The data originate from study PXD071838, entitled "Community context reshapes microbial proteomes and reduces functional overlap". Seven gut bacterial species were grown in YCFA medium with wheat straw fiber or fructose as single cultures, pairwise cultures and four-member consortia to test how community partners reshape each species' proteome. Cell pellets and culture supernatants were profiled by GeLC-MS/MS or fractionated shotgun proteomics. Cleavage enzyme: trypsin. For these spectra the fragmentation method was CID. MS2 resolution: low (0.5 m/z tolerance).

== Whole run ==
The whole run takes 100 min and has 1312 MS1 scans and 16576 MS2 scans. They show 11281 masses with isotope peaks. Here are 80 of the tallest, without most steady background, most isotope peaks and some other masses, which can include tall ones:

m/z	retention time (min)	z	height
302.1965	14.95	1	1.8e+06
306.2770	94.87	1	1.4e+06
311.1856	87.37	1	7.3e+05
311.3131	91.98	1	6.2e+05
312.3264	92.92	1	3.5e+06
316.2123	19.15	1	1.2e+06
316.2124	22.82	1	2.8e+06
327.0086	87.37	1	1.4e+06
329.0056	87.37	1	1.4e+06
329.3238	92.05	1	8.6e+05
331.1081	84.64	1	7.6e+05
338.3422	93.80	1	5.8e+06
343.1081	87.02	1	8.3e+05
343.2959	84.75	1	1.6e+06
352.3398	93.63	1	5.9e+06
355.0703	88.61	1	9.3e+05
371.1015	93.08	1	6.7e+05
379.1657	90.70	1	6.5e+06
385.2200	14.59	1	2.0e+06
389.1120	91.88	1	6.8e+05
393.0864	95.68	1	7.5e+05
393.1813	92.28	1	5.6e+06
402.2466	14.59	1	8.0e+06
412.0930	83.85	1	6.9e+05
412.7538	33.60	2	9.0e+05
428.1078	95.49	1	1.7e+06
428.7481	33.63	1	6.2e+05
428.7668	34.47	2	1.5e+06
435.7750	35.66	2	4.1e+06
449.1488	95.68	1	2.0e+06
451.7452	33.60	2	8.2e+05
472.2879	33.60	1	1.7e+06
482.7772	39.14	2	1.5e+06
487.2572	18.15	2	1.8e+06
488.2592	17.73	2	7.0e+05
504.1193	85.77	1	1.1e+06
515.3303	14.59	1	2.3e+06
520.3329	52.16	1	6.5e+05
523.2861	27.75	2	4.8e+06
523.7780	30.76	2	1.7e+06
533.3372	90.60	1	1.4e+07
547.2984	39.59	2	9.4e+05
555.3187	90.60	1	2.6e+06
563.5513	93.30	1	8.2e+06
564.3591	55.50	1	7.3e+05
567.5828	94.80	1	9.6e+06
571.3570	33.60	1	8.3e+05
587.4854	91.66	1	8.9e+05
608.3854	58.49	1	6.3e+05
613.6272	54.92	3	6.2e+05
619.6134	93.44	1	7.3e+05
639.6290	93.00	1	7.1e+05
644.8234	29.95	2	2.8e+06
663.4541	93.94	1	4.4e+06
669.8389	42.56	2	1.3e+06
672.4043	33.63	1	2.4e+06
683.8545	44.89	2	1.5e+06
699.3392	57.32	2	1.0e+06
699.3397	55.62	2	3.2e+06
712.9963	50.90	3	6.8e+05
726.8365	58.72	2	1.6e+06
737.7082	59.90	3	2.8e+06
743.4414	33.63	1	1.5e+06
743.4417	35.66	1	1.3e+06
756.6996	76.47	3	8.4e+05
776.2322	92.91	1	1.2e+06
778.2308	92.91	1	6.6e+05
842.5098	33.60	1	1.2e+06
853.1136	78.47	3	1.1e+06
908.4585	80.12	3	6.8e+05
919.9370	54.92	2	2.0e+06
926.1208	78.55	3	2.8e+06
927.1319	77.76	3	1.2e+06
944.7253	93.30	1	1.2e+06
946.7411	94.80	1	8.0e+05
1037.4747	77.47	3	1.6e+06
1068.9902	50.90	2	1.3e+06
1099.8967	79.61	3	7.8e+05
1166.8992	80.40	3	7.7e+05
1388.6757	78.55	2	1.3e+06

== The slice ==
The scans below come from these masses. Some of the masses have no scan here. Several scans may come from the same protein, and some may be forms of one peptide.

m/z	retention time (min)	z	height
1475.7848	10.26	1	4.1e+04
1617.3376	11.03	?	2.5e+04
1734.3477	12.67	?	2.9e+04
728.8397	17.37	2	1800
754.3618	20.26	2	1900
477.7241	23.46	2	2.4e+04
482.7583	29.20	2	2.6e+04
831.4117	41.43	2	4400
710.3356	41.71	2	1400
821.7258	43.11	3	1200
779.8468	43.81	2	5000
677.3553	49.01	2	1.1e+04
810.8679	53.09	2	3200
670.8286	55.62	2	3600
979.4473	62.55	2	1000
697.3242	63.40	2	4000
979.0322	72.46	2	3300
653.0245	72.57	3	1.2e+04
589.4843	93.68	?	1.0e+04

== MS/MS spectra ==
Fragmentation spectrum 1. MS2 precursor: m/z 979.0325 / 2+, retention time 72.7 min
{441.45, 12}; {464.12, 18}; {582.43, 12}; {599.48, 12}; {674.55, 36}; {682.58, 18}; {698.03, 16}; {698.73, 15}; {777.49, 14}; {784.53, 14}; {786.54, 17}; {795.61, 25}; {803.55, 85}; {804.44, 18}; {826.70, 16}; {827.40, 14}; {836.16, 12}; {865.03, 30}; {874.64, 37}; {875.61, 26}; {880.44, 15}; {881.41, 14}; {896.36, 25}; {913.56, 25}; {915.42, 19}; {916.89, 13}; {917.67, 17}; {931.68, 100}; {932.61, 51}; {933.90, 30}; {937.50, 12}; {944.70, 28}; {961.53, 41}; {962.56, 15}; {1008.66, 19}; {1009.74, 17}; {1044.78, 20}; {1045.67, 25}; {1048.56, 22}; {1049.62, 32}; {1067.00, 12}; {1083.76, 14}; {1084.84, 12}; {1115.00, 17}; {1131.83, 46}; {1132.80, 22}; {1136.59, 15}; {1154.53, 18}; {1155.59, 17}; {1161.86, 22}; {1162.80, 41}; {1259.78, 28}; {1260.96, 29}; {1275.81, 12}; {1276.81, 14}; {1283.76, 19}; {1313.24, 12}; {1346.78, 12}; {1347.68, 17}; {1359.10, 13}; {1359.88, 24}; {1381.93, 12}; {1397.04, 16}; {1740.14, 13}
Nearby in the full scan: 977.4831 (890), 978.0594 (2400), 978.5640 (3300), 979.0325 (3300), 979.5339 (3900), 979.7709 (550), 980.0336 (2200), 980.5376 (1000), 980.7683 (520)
Likeliest peptide: GTVEIVVQSIGAETNQIAK [99%]
From: Ferredoxin--NADP+ reductase (SAMN02745229_00055, A0A1M5PPF3, Butyrivibrio fibrisolvens)
Fragment assignments: 441.45 y(4)-H2O+ | 599.48 b(6)+ | 674.55 y(6)+ | 803.55 y(7)+ | 804.44 y(7)+ M+1 | 826.70 b(8)+ | 874.64 y(8)+ | 875.61 y(8)+ M+1 | 913.56 b(9)+ | 931.68 y(9)+ | 932.61 y(9)+ M+1 | 1008.66 b(10)-H2O+ | 1044.78 y(10)+ | 1083.76 b(11)+ | 1084.84 b(11)+ M+1 | 1131.83 y(11)+ | 1132.80 y(11)+ M+1 | 1259.78 y(12)+ | 1283.76 b(13)+ | 1740.14 b(17)+

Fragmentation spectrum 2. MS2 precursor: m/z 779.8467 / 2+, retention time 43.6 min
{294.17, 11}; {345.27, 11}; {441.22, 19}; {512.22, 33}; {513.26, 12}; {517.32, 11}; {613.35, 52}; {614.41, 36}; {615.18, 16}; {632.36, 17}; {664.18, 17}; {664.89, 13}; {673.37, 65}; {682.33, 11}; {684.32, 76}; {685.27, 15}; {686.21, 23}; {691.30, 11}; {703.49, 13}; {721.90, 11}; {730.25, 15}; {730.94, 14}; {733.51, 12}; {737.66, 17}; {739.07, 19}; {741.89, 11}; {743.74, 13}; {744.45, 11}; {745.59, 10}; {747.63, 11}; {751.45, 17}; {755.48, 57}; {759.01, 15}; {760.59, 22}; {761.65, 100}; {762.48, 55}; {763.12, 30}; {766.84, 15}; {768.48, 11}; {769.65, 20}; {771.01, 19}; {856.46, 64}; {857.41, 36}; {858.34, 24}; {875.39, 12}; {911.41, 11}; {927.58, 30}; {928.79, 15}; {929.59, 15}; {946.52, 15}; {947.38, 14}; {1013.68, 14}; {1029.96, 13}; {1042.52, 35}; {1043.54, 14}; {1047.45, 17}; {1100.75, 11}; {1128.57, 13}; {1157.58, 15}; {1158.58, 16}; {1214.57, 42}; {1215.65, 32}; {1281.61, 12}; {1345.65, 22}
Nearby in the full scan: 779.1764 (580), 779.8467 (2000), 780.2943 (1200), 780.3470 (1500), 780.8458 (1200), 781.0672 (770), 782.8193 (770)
Likeliest peptide: VNMGDDATAATAFM[+15.9949]K [99%]
From: Listeria/Bacterioides repeat-containing protein (SAMN02745229_03511, A0A1M6DFM6, Butyrivibrio fibrisolvens)
Fragment assignments: 294.17 y(2)+ | 345.27 b(3)+ | 441.22 y(3)+ | 512.22 y(4)+ | 513.26 y(4)+ M+1 | 517.32 b(5)+ | 613.35 y(5)+ | 632.36 b(6)+ | 673.37 y(13)++ | 684.32 y(6)+ | 686.21 b(7)-NH3+ | 755.48 y(7)+ | 771.01 precursor-H2O++ | 856.46 y(8)+ | 857.41 y(8)+ M+1 | 875.39 b(9)+ | 927.58 y(9)+ | 946.52 b(10)+ | 1042.52 y(10)+ | 1043.54 y(10)+ M+1 | 1047.45 b(11)+ | 1157.58 y(11)+ | 1214.57 y(12)+ | 1215.65 y(12)+ M+1 | 1345.65 y(13)+

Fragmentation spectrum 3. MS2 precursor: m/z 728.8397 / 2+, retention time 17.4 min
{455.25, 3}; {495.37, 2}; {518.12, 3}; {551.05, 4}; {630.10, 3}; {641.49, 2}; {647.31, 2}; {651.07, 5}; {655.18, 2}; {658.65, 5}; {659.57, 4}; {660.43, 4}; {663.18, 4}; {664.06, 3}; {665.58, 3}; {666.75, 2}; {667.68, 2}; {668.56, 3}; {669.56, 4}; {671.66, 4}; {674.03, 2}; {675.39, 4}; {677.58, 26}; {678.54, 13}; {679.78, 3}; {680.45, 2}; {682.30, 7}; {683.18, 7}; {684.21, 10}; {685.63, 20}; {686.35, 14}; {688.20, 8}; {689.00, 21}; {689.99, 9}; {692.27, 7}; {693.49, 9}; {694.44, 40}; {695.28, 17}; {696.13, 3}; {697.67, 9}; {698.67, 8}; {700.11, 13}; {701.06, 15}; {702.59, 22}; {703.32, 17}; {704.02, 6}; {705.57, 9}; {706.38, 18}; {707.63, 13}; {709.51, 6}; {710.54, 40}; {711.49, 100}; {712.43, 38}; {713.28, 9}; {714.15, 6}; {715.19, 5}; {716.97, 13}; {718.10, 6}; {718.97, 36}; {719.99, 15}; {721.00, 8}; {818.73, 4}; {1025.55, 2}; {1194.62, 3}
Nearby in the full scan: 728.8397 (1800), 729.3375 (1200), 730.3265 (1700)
Likeliest peptide: no reliable match

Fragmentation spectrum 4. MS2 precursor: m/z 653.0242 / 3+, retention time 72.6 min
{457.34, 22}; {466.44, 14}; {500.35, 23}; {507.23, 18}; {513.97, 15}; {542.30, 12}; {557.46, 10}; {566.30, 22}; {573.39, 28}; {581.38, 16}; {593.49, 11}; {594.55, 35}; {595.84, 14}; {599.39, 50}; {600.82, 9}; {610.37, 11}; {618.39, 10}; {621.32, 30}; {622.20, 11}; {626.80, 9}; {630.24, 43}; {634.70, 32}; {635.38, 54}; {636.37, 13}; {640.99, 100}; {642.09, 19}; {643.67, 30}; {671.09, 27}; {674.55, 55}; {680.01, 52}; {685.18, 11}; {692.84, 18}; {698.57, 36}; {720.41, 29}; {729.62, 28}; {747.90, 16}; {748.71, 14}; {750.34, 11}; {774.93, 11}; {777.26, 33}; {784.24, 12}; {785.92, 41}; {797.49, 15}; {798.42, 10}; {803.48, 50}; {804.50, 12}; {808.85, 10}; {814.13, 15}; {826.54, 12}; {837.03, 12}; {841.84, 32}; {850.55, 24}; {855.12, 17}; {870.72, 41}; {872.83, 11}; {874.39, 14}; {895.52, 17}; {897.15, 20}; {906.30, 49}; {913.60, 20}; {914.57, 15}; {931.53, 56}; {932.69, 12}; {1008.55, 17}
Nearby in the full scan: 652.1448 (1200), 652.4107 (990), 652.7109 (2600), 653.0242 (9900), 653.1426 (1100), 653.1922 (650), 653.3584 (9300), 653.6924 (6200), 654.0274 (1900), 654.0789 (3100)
Same neutral mass as scan 1, in a different charge state and at about the same time. Shared peaks include scan 1's b(6)+, b(8)+, b(9)+, y(6)+, y(7)+ and y(9)+.
Likeliest peptide: GTVEIVVQSIGAETNQIAK [99%]
From: Ferredoxin--NADP+ reductase (SAMN02745229_00055, A0A1M5PPF3, Butyrivibrio fibrisolvens)
Fragment assignments: 457.34 b(9)++ or y(9)-H2O++ | 466.44 y(9)++ | 500.35 b(5)+ | 513.97 b(10)++ or y(10)-H2O++ | 566.30 y(11)++ | 573.39 y(5)+ | 581.38 b(6)-H2O+ | 599.39 b(6)+ | 630.24 y(12)++ | 674.55 y(6)+ | 680.01 y(13)++ | 698.57 b(7)+ | 729.62 y(14)++ | 785.92 y(15)++ | 803.48 y(7)+ | 804.50 y(7)+ M+1 | 814.13 b(16)++ | 826.54 b(8)+ | 850.55 y(16)++ | 870.72 b(17)++ | 895.52 b(9)-H2O+ | 906.30 b(18)++ | 913.60 b(9)+ | 914.57 b(9)+ M+1 | 931.53 y(9)+ | 932.69 y(9)+ M+1

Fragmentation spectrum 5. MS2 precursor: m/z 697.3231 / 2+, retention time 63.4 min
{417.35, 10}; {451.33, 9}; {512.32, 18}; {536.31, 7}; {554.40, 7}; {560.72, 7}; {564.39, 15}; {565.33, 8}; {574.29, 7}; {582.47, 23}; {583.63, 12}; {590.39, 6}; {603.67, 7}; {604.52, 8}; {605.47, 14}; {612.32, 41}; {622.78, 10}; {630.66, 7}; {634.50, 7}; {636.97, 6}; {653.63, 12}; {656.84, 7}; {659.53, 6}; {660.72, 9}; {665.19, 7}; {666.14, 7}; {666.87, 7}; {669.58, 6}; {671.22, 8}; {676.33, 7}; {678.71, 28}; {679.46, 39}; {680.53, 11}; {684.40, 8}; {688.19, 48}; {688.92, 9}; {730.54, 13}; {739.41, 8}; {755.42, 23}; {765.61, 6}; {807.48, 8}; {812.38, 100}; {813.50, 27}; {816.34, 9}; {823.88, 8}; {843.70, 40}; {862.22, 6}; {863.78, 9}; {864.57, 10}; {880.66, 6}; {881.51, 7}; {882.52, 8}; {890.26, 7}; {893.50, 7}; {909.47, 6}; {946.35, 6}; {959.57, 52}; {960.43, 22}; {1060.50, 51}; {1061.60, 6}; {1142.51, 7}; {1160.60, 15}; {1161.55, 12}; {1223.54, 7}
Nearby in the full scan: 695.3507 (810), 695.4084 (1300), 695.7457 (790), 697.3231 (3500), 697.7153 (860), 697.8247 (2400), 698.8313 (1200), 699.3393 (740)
Likeliest peptide: LGYTFGGWYDSK [99%]
From: Listeria/Bacterioides repeat-containing protein (SAMN02745229_03511, A0A1M6DFM6, Butyrivibrio fibrisolvens)
Fragment assignments: 417.35 b(4)-H2O+ | 512.32 y(4)+ | 554.40 a(5)+ | 564.39 b(5)-H2O+ | 582.47 b(5)+ | 612.32 y(10)++ | 688.19 precursor-H2O++ | 755.42 y(6)+ | 812.38 y(7)+ | 813.50 y(7)+ M+1 | 864.57 b(8)-H2O+ | 882.52 b(8)+ | 959.57 y(8)+ | 960.43 y(8)+ M+1 | 1060.50 y(9)+ | 1061.60 y(9)+ M+1 | 1142.51 b(10)-H2O+ | 1160.60 b(10)+ | 1161.55 b(10)+ M+1 | 1223.54 y(10)+

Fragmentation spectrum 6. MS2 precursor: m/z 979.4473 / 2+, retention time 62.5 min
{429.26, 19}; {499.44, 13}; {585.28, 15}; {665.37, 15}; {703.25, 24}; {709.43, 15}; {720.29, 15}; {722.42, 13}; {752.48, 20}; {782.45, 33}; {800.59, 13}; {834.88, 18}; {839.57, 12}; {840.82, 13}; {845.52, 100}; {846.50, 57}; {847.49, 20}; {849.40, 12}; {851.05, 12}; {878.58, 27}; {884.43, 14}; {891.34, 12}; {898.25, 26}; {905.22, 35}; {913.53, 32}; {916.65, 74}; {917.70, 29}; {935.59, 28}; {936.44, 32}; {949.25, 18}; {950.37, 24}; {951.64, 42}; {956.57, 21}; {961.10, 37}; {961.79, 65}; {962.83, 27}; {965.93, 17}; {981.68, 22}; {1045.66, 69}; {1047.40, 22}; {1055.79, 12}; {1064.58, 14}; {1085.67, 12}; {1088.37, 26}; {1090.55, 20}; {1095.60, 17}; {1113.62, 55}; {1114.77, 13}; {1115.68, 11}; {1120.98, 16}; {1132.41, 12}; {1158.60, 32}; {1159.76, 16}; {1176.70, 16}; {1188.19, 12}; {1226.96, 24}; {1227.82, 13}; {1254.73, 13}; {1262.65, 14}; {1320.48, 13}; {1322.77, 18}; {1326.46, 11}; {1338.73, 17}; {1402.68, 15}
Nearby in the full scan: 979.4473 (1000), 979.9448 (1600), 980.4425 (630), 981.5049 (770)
Likeliest peptide: YFYYYIEAPEGATNTR [90%]
From: Listeria/Bacterioides repeat-containing protein (SAMN02745229_03511, A0A1M6DFM6, Butyrivibrio fibrisolvens)
Fragment assignments: 782.45 b(5)-H2O+ | 845.52 y(8)+ | 846.50 y(8)+ M+1 | 898.25 y(15)++ | 913.53 b(6)+ | 916.65 y(9)+ | 917.70 y(9)+ M+1 | 1045.66 y(10)+ | 1095.60 b(8)-H2O+ | 1113.62 b(8)+ | 1114.77 b(8)+ M+1 | 1158.60 y(11)+ | 1159.76 y(11)+ M+1

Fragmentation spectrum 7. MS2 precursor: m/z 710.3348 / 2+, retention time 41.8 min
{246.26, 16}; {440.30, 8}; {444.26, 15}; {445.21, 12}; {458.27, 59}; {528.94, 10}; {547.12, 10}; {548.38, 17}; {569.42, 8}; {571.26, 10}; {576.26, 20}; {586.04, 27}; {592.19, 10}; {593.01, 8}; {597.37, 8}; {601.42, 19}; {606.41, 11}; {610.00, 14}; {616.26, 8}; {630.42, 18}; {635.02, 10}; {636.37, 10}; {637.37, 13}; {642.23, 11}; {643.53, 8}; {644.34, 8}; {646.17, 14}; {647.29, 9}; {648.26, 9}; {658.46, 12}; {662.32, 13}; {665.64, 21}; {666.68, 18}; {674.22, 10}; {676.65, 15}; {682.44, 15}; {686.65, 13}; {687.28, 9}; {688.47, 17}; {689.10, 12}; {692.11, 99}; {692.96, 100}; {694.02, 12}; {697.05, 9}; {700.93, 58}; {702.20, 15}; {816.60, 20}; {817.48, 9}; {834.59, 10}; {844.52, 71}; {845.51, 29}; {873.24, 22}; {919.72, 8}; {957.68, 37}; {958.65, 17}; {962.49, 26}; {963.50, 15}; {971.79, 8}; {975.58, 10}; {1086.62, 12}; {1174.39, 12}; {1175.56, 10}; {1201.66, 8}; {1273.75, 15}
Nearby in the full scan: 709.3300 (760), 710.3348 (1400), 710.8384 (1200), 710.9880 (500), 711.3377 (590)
Likeliest peptide: FADEIEEQPDVK [99%]
From: Gluconate 5-dehydrogenase (SAMN02745229_00746, A0A1M5UU79, Butyrivibrio fibrisolvens)
Fragment assignments: 246.26 y(2)+ | 440.30 y(4)-H2O+ | 458.27 y(4)+ | 548.38 a(5)+ | 569.42 y(5)-NH3+ | 576.26 b(5)+ | 601.42 y(10)++ | 687.28 b(6)-H2O+ | 700.93 precursor-H2O++ | 834.59 b(7)+ | 844.52 y(7)+ | 845.51 y(7)+ M+1 | 957.68 y(8)+ | 958.65 y(8)+ M+1 | 962.49 b(8)+ | 963.50 b(8)+ M+1 | 1086.62 y(9)+ | 1174.39 b(10)+ | 1175.56 b(10)+ M+1 | 1201.66 y(10)+ | 1273.75 b(11)+

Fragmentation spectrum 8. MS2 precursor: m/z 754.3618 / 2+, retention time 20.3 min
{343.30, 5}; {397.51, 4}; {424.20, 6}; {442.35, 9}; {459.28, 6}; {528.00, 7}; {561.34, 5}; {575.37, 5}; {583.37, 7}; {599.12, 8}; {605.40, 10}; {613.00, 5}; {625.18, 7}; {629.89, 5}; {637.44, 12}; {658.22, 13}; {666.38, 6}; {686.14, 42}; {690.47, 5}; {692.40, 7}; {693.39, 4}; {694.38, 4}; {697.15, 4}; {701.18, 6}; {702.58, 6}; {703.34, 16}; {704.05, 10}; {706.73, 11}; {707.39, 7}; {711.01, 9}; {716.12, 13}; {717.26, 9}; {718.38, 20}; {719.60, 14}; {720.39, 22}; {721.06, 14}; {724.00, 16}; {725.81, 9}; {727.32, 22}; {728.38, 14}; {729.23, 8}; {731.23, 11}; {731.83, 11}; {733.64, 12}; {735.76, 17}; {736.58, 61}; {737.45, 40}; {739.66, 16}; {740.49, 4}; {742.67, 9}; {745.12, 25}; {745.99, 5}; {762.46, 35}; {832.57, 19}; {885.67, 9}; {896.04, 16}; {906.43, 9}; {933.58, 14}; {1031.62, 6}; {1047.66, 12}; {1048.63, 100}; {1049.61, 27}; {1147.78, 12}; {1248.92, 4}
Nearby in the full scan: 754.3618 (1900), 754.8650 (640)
Likeliest peptide: TGTTVN[+0.9840]TVQEQGSGK [99%]
From: Listeria/Bacterioides repeat-containing protein (SAMN02745229_03511, A0A1M6DFM6, Butyrivibrio fibrisolvens)
Fragment assignments: 343.30 b(4)-H2O+ | 442.35 b(5)-H2O+ | 459.28 y(5)-NH3+ | 575.37 b(6)+ | 605.40 y(6)+ | 625.18 y(12)++ | 704.05 y(14)++ | 832.57 y(8)+ | 933.58 y(9)+ | 1031.62 y(10)-NH3+ | 1048.63 y(10)+ | 1049.61 y(10)+ M+1 | 1147.78 y(11)+

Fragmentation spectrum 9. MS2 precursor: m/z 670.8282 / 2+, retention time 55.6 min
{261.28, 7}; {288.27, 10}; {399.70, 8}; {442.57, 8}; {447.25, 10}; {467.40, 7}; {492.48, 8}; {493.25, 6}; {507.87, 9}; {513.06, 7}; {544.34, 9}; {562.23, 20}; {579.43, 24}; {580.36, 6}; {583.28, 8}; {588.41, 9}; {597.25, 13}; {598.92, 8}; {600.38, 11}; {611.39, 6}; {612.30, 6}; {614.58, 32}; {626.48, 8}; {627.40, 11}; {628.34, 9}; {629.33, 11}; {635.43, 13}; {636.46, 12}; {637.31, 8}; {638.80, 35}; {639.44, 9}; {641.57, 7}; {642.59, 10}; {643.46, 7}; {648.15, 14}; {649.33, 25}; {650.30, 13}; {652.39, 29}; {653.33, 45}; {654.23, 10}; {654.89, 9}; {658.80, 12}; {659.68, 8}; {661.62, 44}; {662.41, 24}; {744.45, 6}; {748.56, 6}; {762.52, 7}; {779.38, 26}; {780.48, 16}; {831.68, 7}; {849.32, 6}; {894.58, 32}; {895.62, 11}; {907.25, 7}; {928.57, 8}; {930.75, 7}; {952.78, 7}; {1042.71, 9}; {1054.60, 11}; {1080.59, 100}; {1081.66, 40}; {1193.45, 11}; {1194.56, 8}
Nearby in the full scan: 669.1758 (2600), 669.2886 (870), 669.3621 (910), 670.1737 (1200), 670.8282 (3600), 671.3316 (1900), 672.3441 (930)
Likeliest peptide: LM[+15.9949]GEDISSGFLR [99%]
From: DUF8201 domain-containing protein (SAMN02745229_02044, A0A1M5Z820, Butyrivibrio fibrisolvens)
Fragment assignments: 261.28 b(2)+ | 288.27 y(2)+ | 447.25 b(4)+ | 492.48 y(4)+ | 544.34 b(5)-H2O+ | 562.23 b(5)+ | 579.43 y(5)+ | 580.36 y(5)+ M+1 | 614.58 y(11)++ | 649.33 y(6)-NH3+ | 650.30 y(6)-NH3+ M+1 | 661.62 precursor-H2O++ | 744.45 b(7)-H2O+ | 779.38 y(7)+ | 780.48 y(7)+ M+1 | 849.32 b(8)+ | 894.58 y(8)+ | 895.62 y(8)+ M+1 | 1080.59 y(10)+ | 1081.66 y(10)+ M+1

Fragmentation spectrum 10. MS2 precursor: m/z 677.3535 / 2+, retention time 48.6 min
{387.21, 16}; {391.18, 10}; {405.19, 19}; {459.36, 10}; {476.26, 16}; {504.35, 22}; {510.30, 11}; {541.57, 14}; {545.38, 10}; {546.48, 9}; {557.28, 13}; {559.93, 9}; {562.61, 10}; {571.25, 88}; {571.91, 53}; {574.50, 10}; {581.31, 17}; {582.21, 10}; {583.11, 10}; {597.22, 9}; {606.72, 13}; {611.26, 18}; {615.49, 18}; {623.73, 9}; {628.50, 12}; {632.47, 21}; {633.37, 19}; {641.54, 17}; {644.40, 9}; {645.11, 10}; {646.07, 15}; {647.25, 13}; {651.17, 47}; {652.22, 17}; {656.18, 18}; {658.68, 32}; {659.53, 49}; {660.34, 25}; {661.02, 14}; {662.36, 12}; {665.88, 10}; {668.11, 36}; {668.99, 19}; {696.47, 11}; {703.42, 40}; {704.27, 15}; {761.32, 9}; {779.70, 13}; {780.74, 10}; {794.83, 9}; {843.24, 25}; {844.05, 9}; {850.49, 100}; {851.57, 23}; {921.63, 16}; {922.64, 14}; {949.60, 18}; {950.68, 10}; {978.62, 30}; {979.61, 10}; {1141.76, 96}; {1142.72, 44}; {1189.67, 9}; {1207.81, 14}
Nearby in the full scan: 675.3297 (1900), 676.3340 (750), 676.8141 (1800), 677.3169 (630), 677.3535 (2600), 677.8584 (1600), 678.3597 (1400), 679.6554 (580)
Likeliest peptide: IVYGAFAQVEEK [99%]
From: Small ribosomal subunit protein uS7 (rpsG, A0A1M5ZS29, Butyrivibrio fibrisolvens)
Fragment assignments: 387.21 y(3)-H2O+ | 405.19 y(3)+ | 476.26 a(5)+ | 504.35 y(4)+ or b(5)+ | 571.25 y(10)++ | 632.47 y(5)+ | 668.11 precursor-H2O++ | 703.42 y(6)+ | 704.27 y(6)+ M+1 | 850.49 y(7)+ | 851.57 y(7)+ M+1 | 921.63 y(8)+ | 949.60 b(9)+ | 950.68 b(9)+ M+1 | 978.62 y(9)+ | 979.61 y(9)+ M+1 | 1141.76 y(10)+ | 1142.72 y(10)+ M+1 | 1189.67 b(11)-H2O+ | 1207.81 b(11)+

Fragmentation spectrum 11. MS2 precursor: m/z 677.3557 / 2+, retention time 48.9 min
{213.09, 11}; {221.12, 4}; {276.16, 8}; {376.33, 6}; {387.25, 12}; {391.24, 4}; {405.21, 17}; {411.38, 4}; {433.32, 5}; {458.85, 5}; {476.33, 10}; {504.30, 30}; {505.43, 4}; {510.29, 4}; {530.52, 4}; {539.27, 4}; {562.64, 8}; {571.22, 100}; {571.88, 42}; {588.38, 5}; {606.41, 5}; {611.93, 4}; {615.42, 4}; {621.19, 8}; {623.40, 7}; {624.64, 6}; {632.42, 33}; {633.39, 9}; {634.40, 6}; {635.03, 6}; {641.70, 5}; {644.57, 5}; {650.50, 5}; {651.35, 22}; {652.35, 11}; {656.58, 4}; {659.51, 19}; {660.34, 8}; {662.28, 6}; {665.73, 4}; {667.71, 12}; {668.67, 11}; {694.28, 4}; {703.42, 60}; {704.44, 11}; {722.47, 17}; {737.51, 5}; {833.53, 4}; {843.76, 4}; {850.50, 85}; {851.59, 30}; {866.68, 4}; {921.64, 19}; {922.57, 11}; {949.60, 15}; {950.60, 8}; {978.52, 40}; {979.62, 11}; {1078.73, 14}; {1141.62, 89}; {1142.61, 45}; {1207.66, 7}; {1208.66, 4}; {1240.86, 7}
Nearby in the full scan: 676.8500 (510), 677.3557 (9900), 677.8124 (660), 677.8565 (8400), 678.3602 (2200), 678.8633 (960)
The same precursor as scan 10 and at about the same time. Shared peaks include that scan's y(3)+, y(5)+, y(6)+, y(7)+, y(8)+, y(9)+, y(10)+ and y(10)++.
Likeliest peptide: IVYGAFAQVEEK [99%]
From: Small ribosomal subunit protein uS7 (rpsG, A0A1M5ZS29, Butyrivibrio fibrisolvens)
Fragment assignments: 213.09 b(2)+ | 276.16 y(2)+ | 376.33 b(3)+ | 387.25 y(3)-H2O+ | 405.21 y(3)+ | 433.32 b(4)+ | 476.33 a(5)+ | 504.30 y(4)+ or b(5)+ | 571.22 y(10)++ | 615.42 y(5)-NH3+ | 621.19 y(11)++ | 623.40 a(6)+ | 632.42 y(5)+ | 651.35 b(6)+ | 652.35 b(6)+ M+1 | 703.42 y(6)+ | 722.47 b(7)+ | 850.50 y(7)+ | 851.59 y(7)+ M+1 | 921.64 y(8)+ | 922.57 y(8)+ M+1 | 949.60 b(9)+ | 950.60 b(9)+ M+1 | 978.52 y(9)+ | 979.62 y(9)+ M+1 | 1078.73 b(10)+ | 1141.62 y(10)+ | 1142.61 y(10)+ M+1 | 1207.66 b(11)+ | 1208.66 b(11)+ M+1

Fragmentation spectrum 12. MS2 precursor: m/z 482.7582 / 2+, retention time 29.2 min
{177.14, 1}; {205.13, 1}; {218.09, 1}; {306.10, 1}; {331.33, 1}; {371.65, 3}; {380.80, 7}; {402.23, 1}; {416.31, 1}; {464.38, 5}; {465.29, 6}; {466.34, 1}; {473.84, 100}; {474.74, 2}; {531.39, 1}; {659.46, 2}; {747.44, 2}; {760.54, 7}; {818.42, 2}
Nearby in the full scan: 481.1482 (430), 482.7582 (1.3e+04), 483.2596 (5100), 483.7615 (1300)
Likeliest peptide: GFTQEAIAK [99%]
From: Listeria/Bacterioides repeat-containing protein (SAMN02745229_03511, A0A1M6DFM6, Butyrivibrio fibrisolvens)
Fragment assignments: 177.14 a(2)+ | 205.13 b(2)+ | 380.80 y(7)++ | 473.84 precursor-H2O++ | 659.46 y(6)+ | 747.44 b(7)+ | 760.54 y(7)+ | 818.42 b(8)+

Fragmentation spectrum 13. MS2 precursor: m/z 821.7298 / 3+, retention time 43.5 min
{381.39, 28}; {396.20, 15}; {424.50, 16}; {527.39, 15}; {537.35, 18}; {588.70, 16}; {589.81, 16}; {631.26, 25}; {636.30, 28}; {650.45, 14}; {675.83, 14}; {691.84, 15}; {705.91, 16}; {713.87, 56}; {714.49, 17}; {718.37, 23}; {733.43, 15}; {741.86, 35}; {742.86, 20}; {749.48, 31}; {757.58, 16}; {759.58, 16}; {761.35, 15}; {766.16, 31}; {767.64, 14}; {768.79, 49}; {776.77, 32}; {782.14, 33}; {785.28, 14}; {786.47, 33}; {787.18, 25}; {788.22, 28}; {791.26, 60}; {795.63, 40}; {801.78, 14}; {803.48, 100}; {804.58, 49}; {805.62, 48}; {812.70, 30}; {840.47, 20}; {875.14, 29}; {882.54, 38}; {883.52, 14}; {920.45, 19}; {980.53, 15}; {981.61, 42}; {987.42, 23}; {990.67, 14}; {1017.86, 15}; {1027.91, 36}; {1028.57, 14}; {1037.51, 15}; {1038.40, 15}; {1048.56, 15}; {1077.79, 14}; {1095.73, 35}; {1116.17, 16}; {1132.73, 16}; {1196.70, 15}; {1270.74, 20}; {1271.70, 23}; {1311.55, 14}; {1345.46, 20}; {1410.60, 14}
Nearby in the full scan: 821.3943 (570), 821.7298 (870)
Likeliest peptide: YDKEYSGANPAATNVSGEYIVSK [90%]
From: Listeria/Bacterioides repeat-containing protein (SAMN02745229_03511, A0A1M6DFM6, Butyrivibrio fibrisolvens)
Fragment assignments: 718.37 y(14)++ | 741.86 b(14)++ | 786.47 b(6)+ | 791.26 b(15)++ | 795.63 y(7)+ | 882.54 y(8)+ | 883.52 y(8)+ M+1 | 981.61 y(9)+ | 1028.57 b(9)+ | 1095.73 y(10)+ | 1196.70 y(11)+ or b(11)+

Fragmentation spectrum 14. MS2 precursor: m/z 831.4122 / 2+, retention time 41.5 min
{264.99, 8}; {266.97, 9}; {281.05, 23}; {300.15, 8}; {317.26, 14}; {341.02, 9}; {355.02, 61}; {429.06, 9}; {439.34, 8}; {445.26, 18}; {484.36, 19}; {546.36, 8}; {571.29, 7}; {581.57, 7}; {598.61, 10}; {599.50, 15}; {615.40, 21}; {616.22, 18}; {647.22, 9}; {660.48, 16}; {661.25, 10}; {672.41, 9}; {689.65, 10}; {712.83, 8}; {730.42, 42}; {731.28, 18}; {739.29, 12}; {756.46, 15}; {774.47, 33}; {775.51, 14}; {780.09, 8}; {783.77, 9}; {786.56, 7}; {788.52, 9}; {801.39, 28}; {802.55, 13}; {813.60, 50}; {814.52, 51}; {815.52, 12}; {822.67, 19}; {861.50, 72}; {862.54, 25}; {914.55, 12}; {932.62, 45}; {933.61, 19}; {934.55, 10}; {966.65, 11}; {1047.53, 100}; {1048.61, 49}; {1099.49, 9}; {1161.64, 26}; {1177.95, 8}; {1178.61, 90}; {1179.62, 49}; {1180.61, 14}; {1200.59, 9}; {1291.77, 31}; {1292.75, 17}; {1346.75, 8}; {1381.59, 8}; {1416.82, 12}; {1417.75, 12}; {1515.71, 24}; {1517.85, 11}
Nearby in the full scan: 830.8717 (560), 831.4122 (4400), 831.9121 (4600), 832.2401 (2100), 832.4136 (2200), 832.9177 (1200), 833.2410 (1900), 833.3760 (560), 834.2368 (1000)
Likeliest peptide: LAGEIMDASNNTGAAVK [99%]
From: Small ribosomal subunit protein uS7 (rpsG, A0A1M5ZS29, Butyrivibrio fibrisolvens)
Fragment assignments: 300.15 y(3)-NH3+ | 317.26 y(3)+ | 445.26 y(5)+ | 484.36 b(5)+ | 546.36 y(6)+ | 615.40 b(6)+ | 660.48 y(7)+ | 730.42 b(7)+ | 731.28 b(7)+ M+1 | 756.46 y(8)-H2O+ | 774.47 y(8)+ | 775.51 y(8)+ M+1 | 801.39 b(8)+ | 802.55 b(8)+ M+1 | 822.67 precursor-H2O++ | 861.50 y(9)+ | 862.54 y(9)+ M+1 | 914.55 y(10)-H2O+ | 932.62 y(10)+ | 933.61 y(10)+ M+1 | 1047.53 y(11)+ | 1048.61 y(11)+ M+1 | 1099.49 b(11)-NH3+ | 1178.61 y(12)+ | 1179.62 y(12)+ M+1 | 1200.59 b(12)-NH3+ | 1291.77 y(13)+ | 1292.75 y(13)+ M+1 | 1416.82 b(15)+ | 1417.75 b(15)+ M+1 | 1515.71 b(16)+

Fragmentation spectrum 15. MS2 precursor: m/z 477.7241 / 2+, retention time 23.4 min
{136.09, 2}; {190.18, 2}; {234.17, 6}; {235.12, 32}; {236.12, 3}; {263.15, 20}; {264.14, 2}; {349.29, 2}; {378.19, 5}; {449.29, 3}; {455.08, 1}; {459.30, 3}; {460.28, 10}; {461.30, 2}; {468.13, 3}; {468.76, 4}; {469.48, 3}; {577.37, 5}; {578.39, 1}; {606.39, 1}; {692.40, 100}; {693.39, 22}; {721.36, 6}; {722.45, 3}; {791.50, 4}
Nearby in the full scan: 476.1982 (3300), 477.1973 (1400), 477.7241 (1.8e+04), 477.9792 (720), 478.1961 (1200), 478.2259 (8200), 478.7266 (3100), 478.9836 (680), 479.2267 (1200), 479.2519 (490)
Likeliest peptide: YVDVEDSK [99%]
From: Listeria/Bacterioides repeat-containing protein (SAMN02745229_03511, A0A1M6DFM6, Butyrivibrio fibrisolvens)
Fragment assignments: 234.17 y(2)+ | 235.12 a(2)+ | 263.15 b(2)+ | 349.29 y(3)+ | 378.19 b(3)+ | 449.29 a(4)+ | 459.30 b(4)-H2O+ | 460.28 y(4)-H2O+ | 468.76 precursor-H2O++ | 577.37 y(5)+ | 606.39 b(5)+ | 692.40 y(6)+ | 693.39 y(6)+ M+1 | 721.36 b(6)+ | 722.45 b(6)+ M+1 | 791.50 y(7)+

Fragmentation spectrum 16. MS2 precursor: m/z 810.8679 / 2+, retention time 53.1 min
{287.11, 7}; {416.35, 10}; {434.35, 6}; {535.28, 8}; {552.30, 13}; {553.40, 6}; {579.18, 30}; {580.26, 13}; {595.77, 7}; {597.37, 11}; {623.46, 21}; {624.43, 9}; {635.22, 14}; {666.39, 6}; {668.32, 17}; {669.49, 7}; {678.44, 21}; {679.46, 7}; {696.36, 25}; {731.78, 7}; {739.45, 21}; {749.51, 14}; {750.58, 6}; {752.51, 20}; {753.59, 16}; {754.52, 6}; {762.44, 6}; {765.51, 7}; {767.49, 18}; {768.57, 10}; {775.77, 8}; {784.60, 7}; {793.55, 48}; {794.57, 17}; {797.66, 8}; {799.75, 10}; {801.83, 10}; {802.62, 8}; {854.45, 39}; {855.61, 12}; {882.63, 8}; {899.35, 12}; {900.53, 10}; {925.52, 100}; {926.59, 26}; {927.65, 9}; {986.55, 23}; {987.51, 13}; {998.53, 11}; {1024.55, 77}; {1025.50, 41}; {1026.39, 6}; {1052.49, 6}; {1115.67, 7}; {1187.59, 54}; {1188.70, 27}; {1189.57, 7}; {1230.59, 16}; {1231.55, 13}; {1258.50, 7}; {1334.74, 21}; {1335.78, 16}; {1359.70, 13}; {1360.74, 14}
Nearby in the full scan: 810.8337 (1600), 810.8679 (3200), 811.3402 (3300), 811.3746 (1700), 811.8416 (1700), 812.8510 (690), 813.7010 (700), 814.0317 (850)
Likeliest peptide: TGGAFYVADDNFDTK [90%]
From: von Willebrand factor type A domain-containing protein (SAMN02745229_00910, A0A1M5W583, Butyrivibrio fibrisolvens)
Fragment assignments: 287.11 b(4)+ | 416.35 b(5)-H2O+ | 434.35 b(5)+ | 597.37 b(6)+ | 624.43 y(5)+ | 678.44 b(7)-H2O+ | 679.46 b(7)-H2O+ M+1 | 696.36 b(7)+ | 739.45 y(6)+ | 749.51 b(8)-H2O+ | 750.58 b(8)-H2O+ M+1 | 767.49 b(8)+ | 768.57 b(8)+ M+1 | 801.83 precursor-H2O++ | 854.45 y(7)+ | 855.61 y(7)+ M+1 | 882.63 b(9)+ | 925.52 y(8)+ | 926.59 y(8)+ M+1 | 1024.55 y(9)+ | 1025.50 y(9)+ M+1 | 1187.59 y(10)+ | 1188.70 y(10)+ M+1 | 1230.59 a(12)+ | 1258.50 b(12)+ | 1334.74 y(11)+ | 1335.78 y(11)+ M+1

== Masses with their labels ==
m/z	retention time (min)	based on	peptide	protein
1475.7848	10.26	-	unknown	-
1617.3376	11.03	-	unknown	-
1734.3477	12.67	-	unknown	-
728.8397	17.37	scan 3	unknown	-
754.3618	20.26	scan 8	TGTTVN[+0.9840]TVQEQGSGK	Listeria/Bacterioides repeat-containing protein (A0A1M6DFM6)
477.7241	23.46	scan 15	YVDVEDSK	Listeria/Bacterioides repeat-containing protein (A0A1M6DFM6)
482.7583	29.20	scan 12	GFTQEAIAK	Listeria/Bacterioides repeat-containing protein (A0A1M6DFM6)
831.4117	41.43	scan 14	LAGEIMDASNNTGAAVK	rpsG
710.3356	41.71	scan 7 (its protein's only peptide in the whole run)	FADEIEEQPDVK	Gluconate 5-dehydrogenase (A0A1M5UU79) (rests on one peptide)
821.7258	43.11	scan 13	YDKEYSGANPAATNVSGEYIVSK	Listeria/Bacterioides repeat-containing protein (A0A1M6DFM6)
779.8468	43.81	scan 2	VNMGDDATAATAFM[+15.9949]K	Listeria/Bacterioides repeat-containing protein (A0A1M6DFM6)
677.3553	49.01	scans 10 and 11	IVYGAFAQVEEK	rpsG
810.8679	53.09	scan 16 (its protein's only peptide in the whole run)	TGGAFYVADDNFDTK	von Willebrand factor type A domain-containing protein (A0A1M5W583) (rests on one peptide)
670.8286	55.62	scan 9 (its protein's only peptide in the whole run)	LM[+15.9949]GEDISSGFLR	DUF8201 domain-containing protein (A0A1M5Z820) (rests on one peptide)
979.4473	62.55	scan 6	YFYYYIEAPEGATNTR	Listeria/Bacterioides repeat-containing protein (A0A1M6DFM6)
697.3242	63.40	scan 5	LGYTFGGWYDSK	Listeria/Bacterioides repeat-containing protein (A0A1M6DFM6)
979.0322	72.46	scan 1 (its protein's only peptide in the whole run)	GTVEIVVQSIGAETNQIAK	Ferredoxin--NADP+ reductase (A0A1M5PPF3) (rests on one peptide)
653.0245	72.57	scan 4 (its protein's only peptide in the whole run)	GTVEIVVQSIGAETNQIAK	Ferredoxin--NADP+ reductase (A0A1M5PPF3) (rests on one peptide)
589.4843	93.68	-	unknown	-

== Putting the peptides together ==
- Scans 2, 5, 6, 8, 12, 13 and 15: 7 peptides of Listeria/Bacterioides repeat-containing protein (SAMN02745229_03511, A0A1M6DFM6, Butyrivibrio fibrisolvens). These scans cover residues 776-787, 854-868, 997-1012, 1043-1051, 1377-1384, 1489-1503 and 1566-1588 of its 1639 residues.
- Scans 10, 11 and 14: 2 peptides of Small ribosomal subunit protein uS7 (rpsG, A0A1M5ZS29, Butyrivibrio fibrisolvens). These scans cover residues 42-53 and 120-136 of its 156 residues.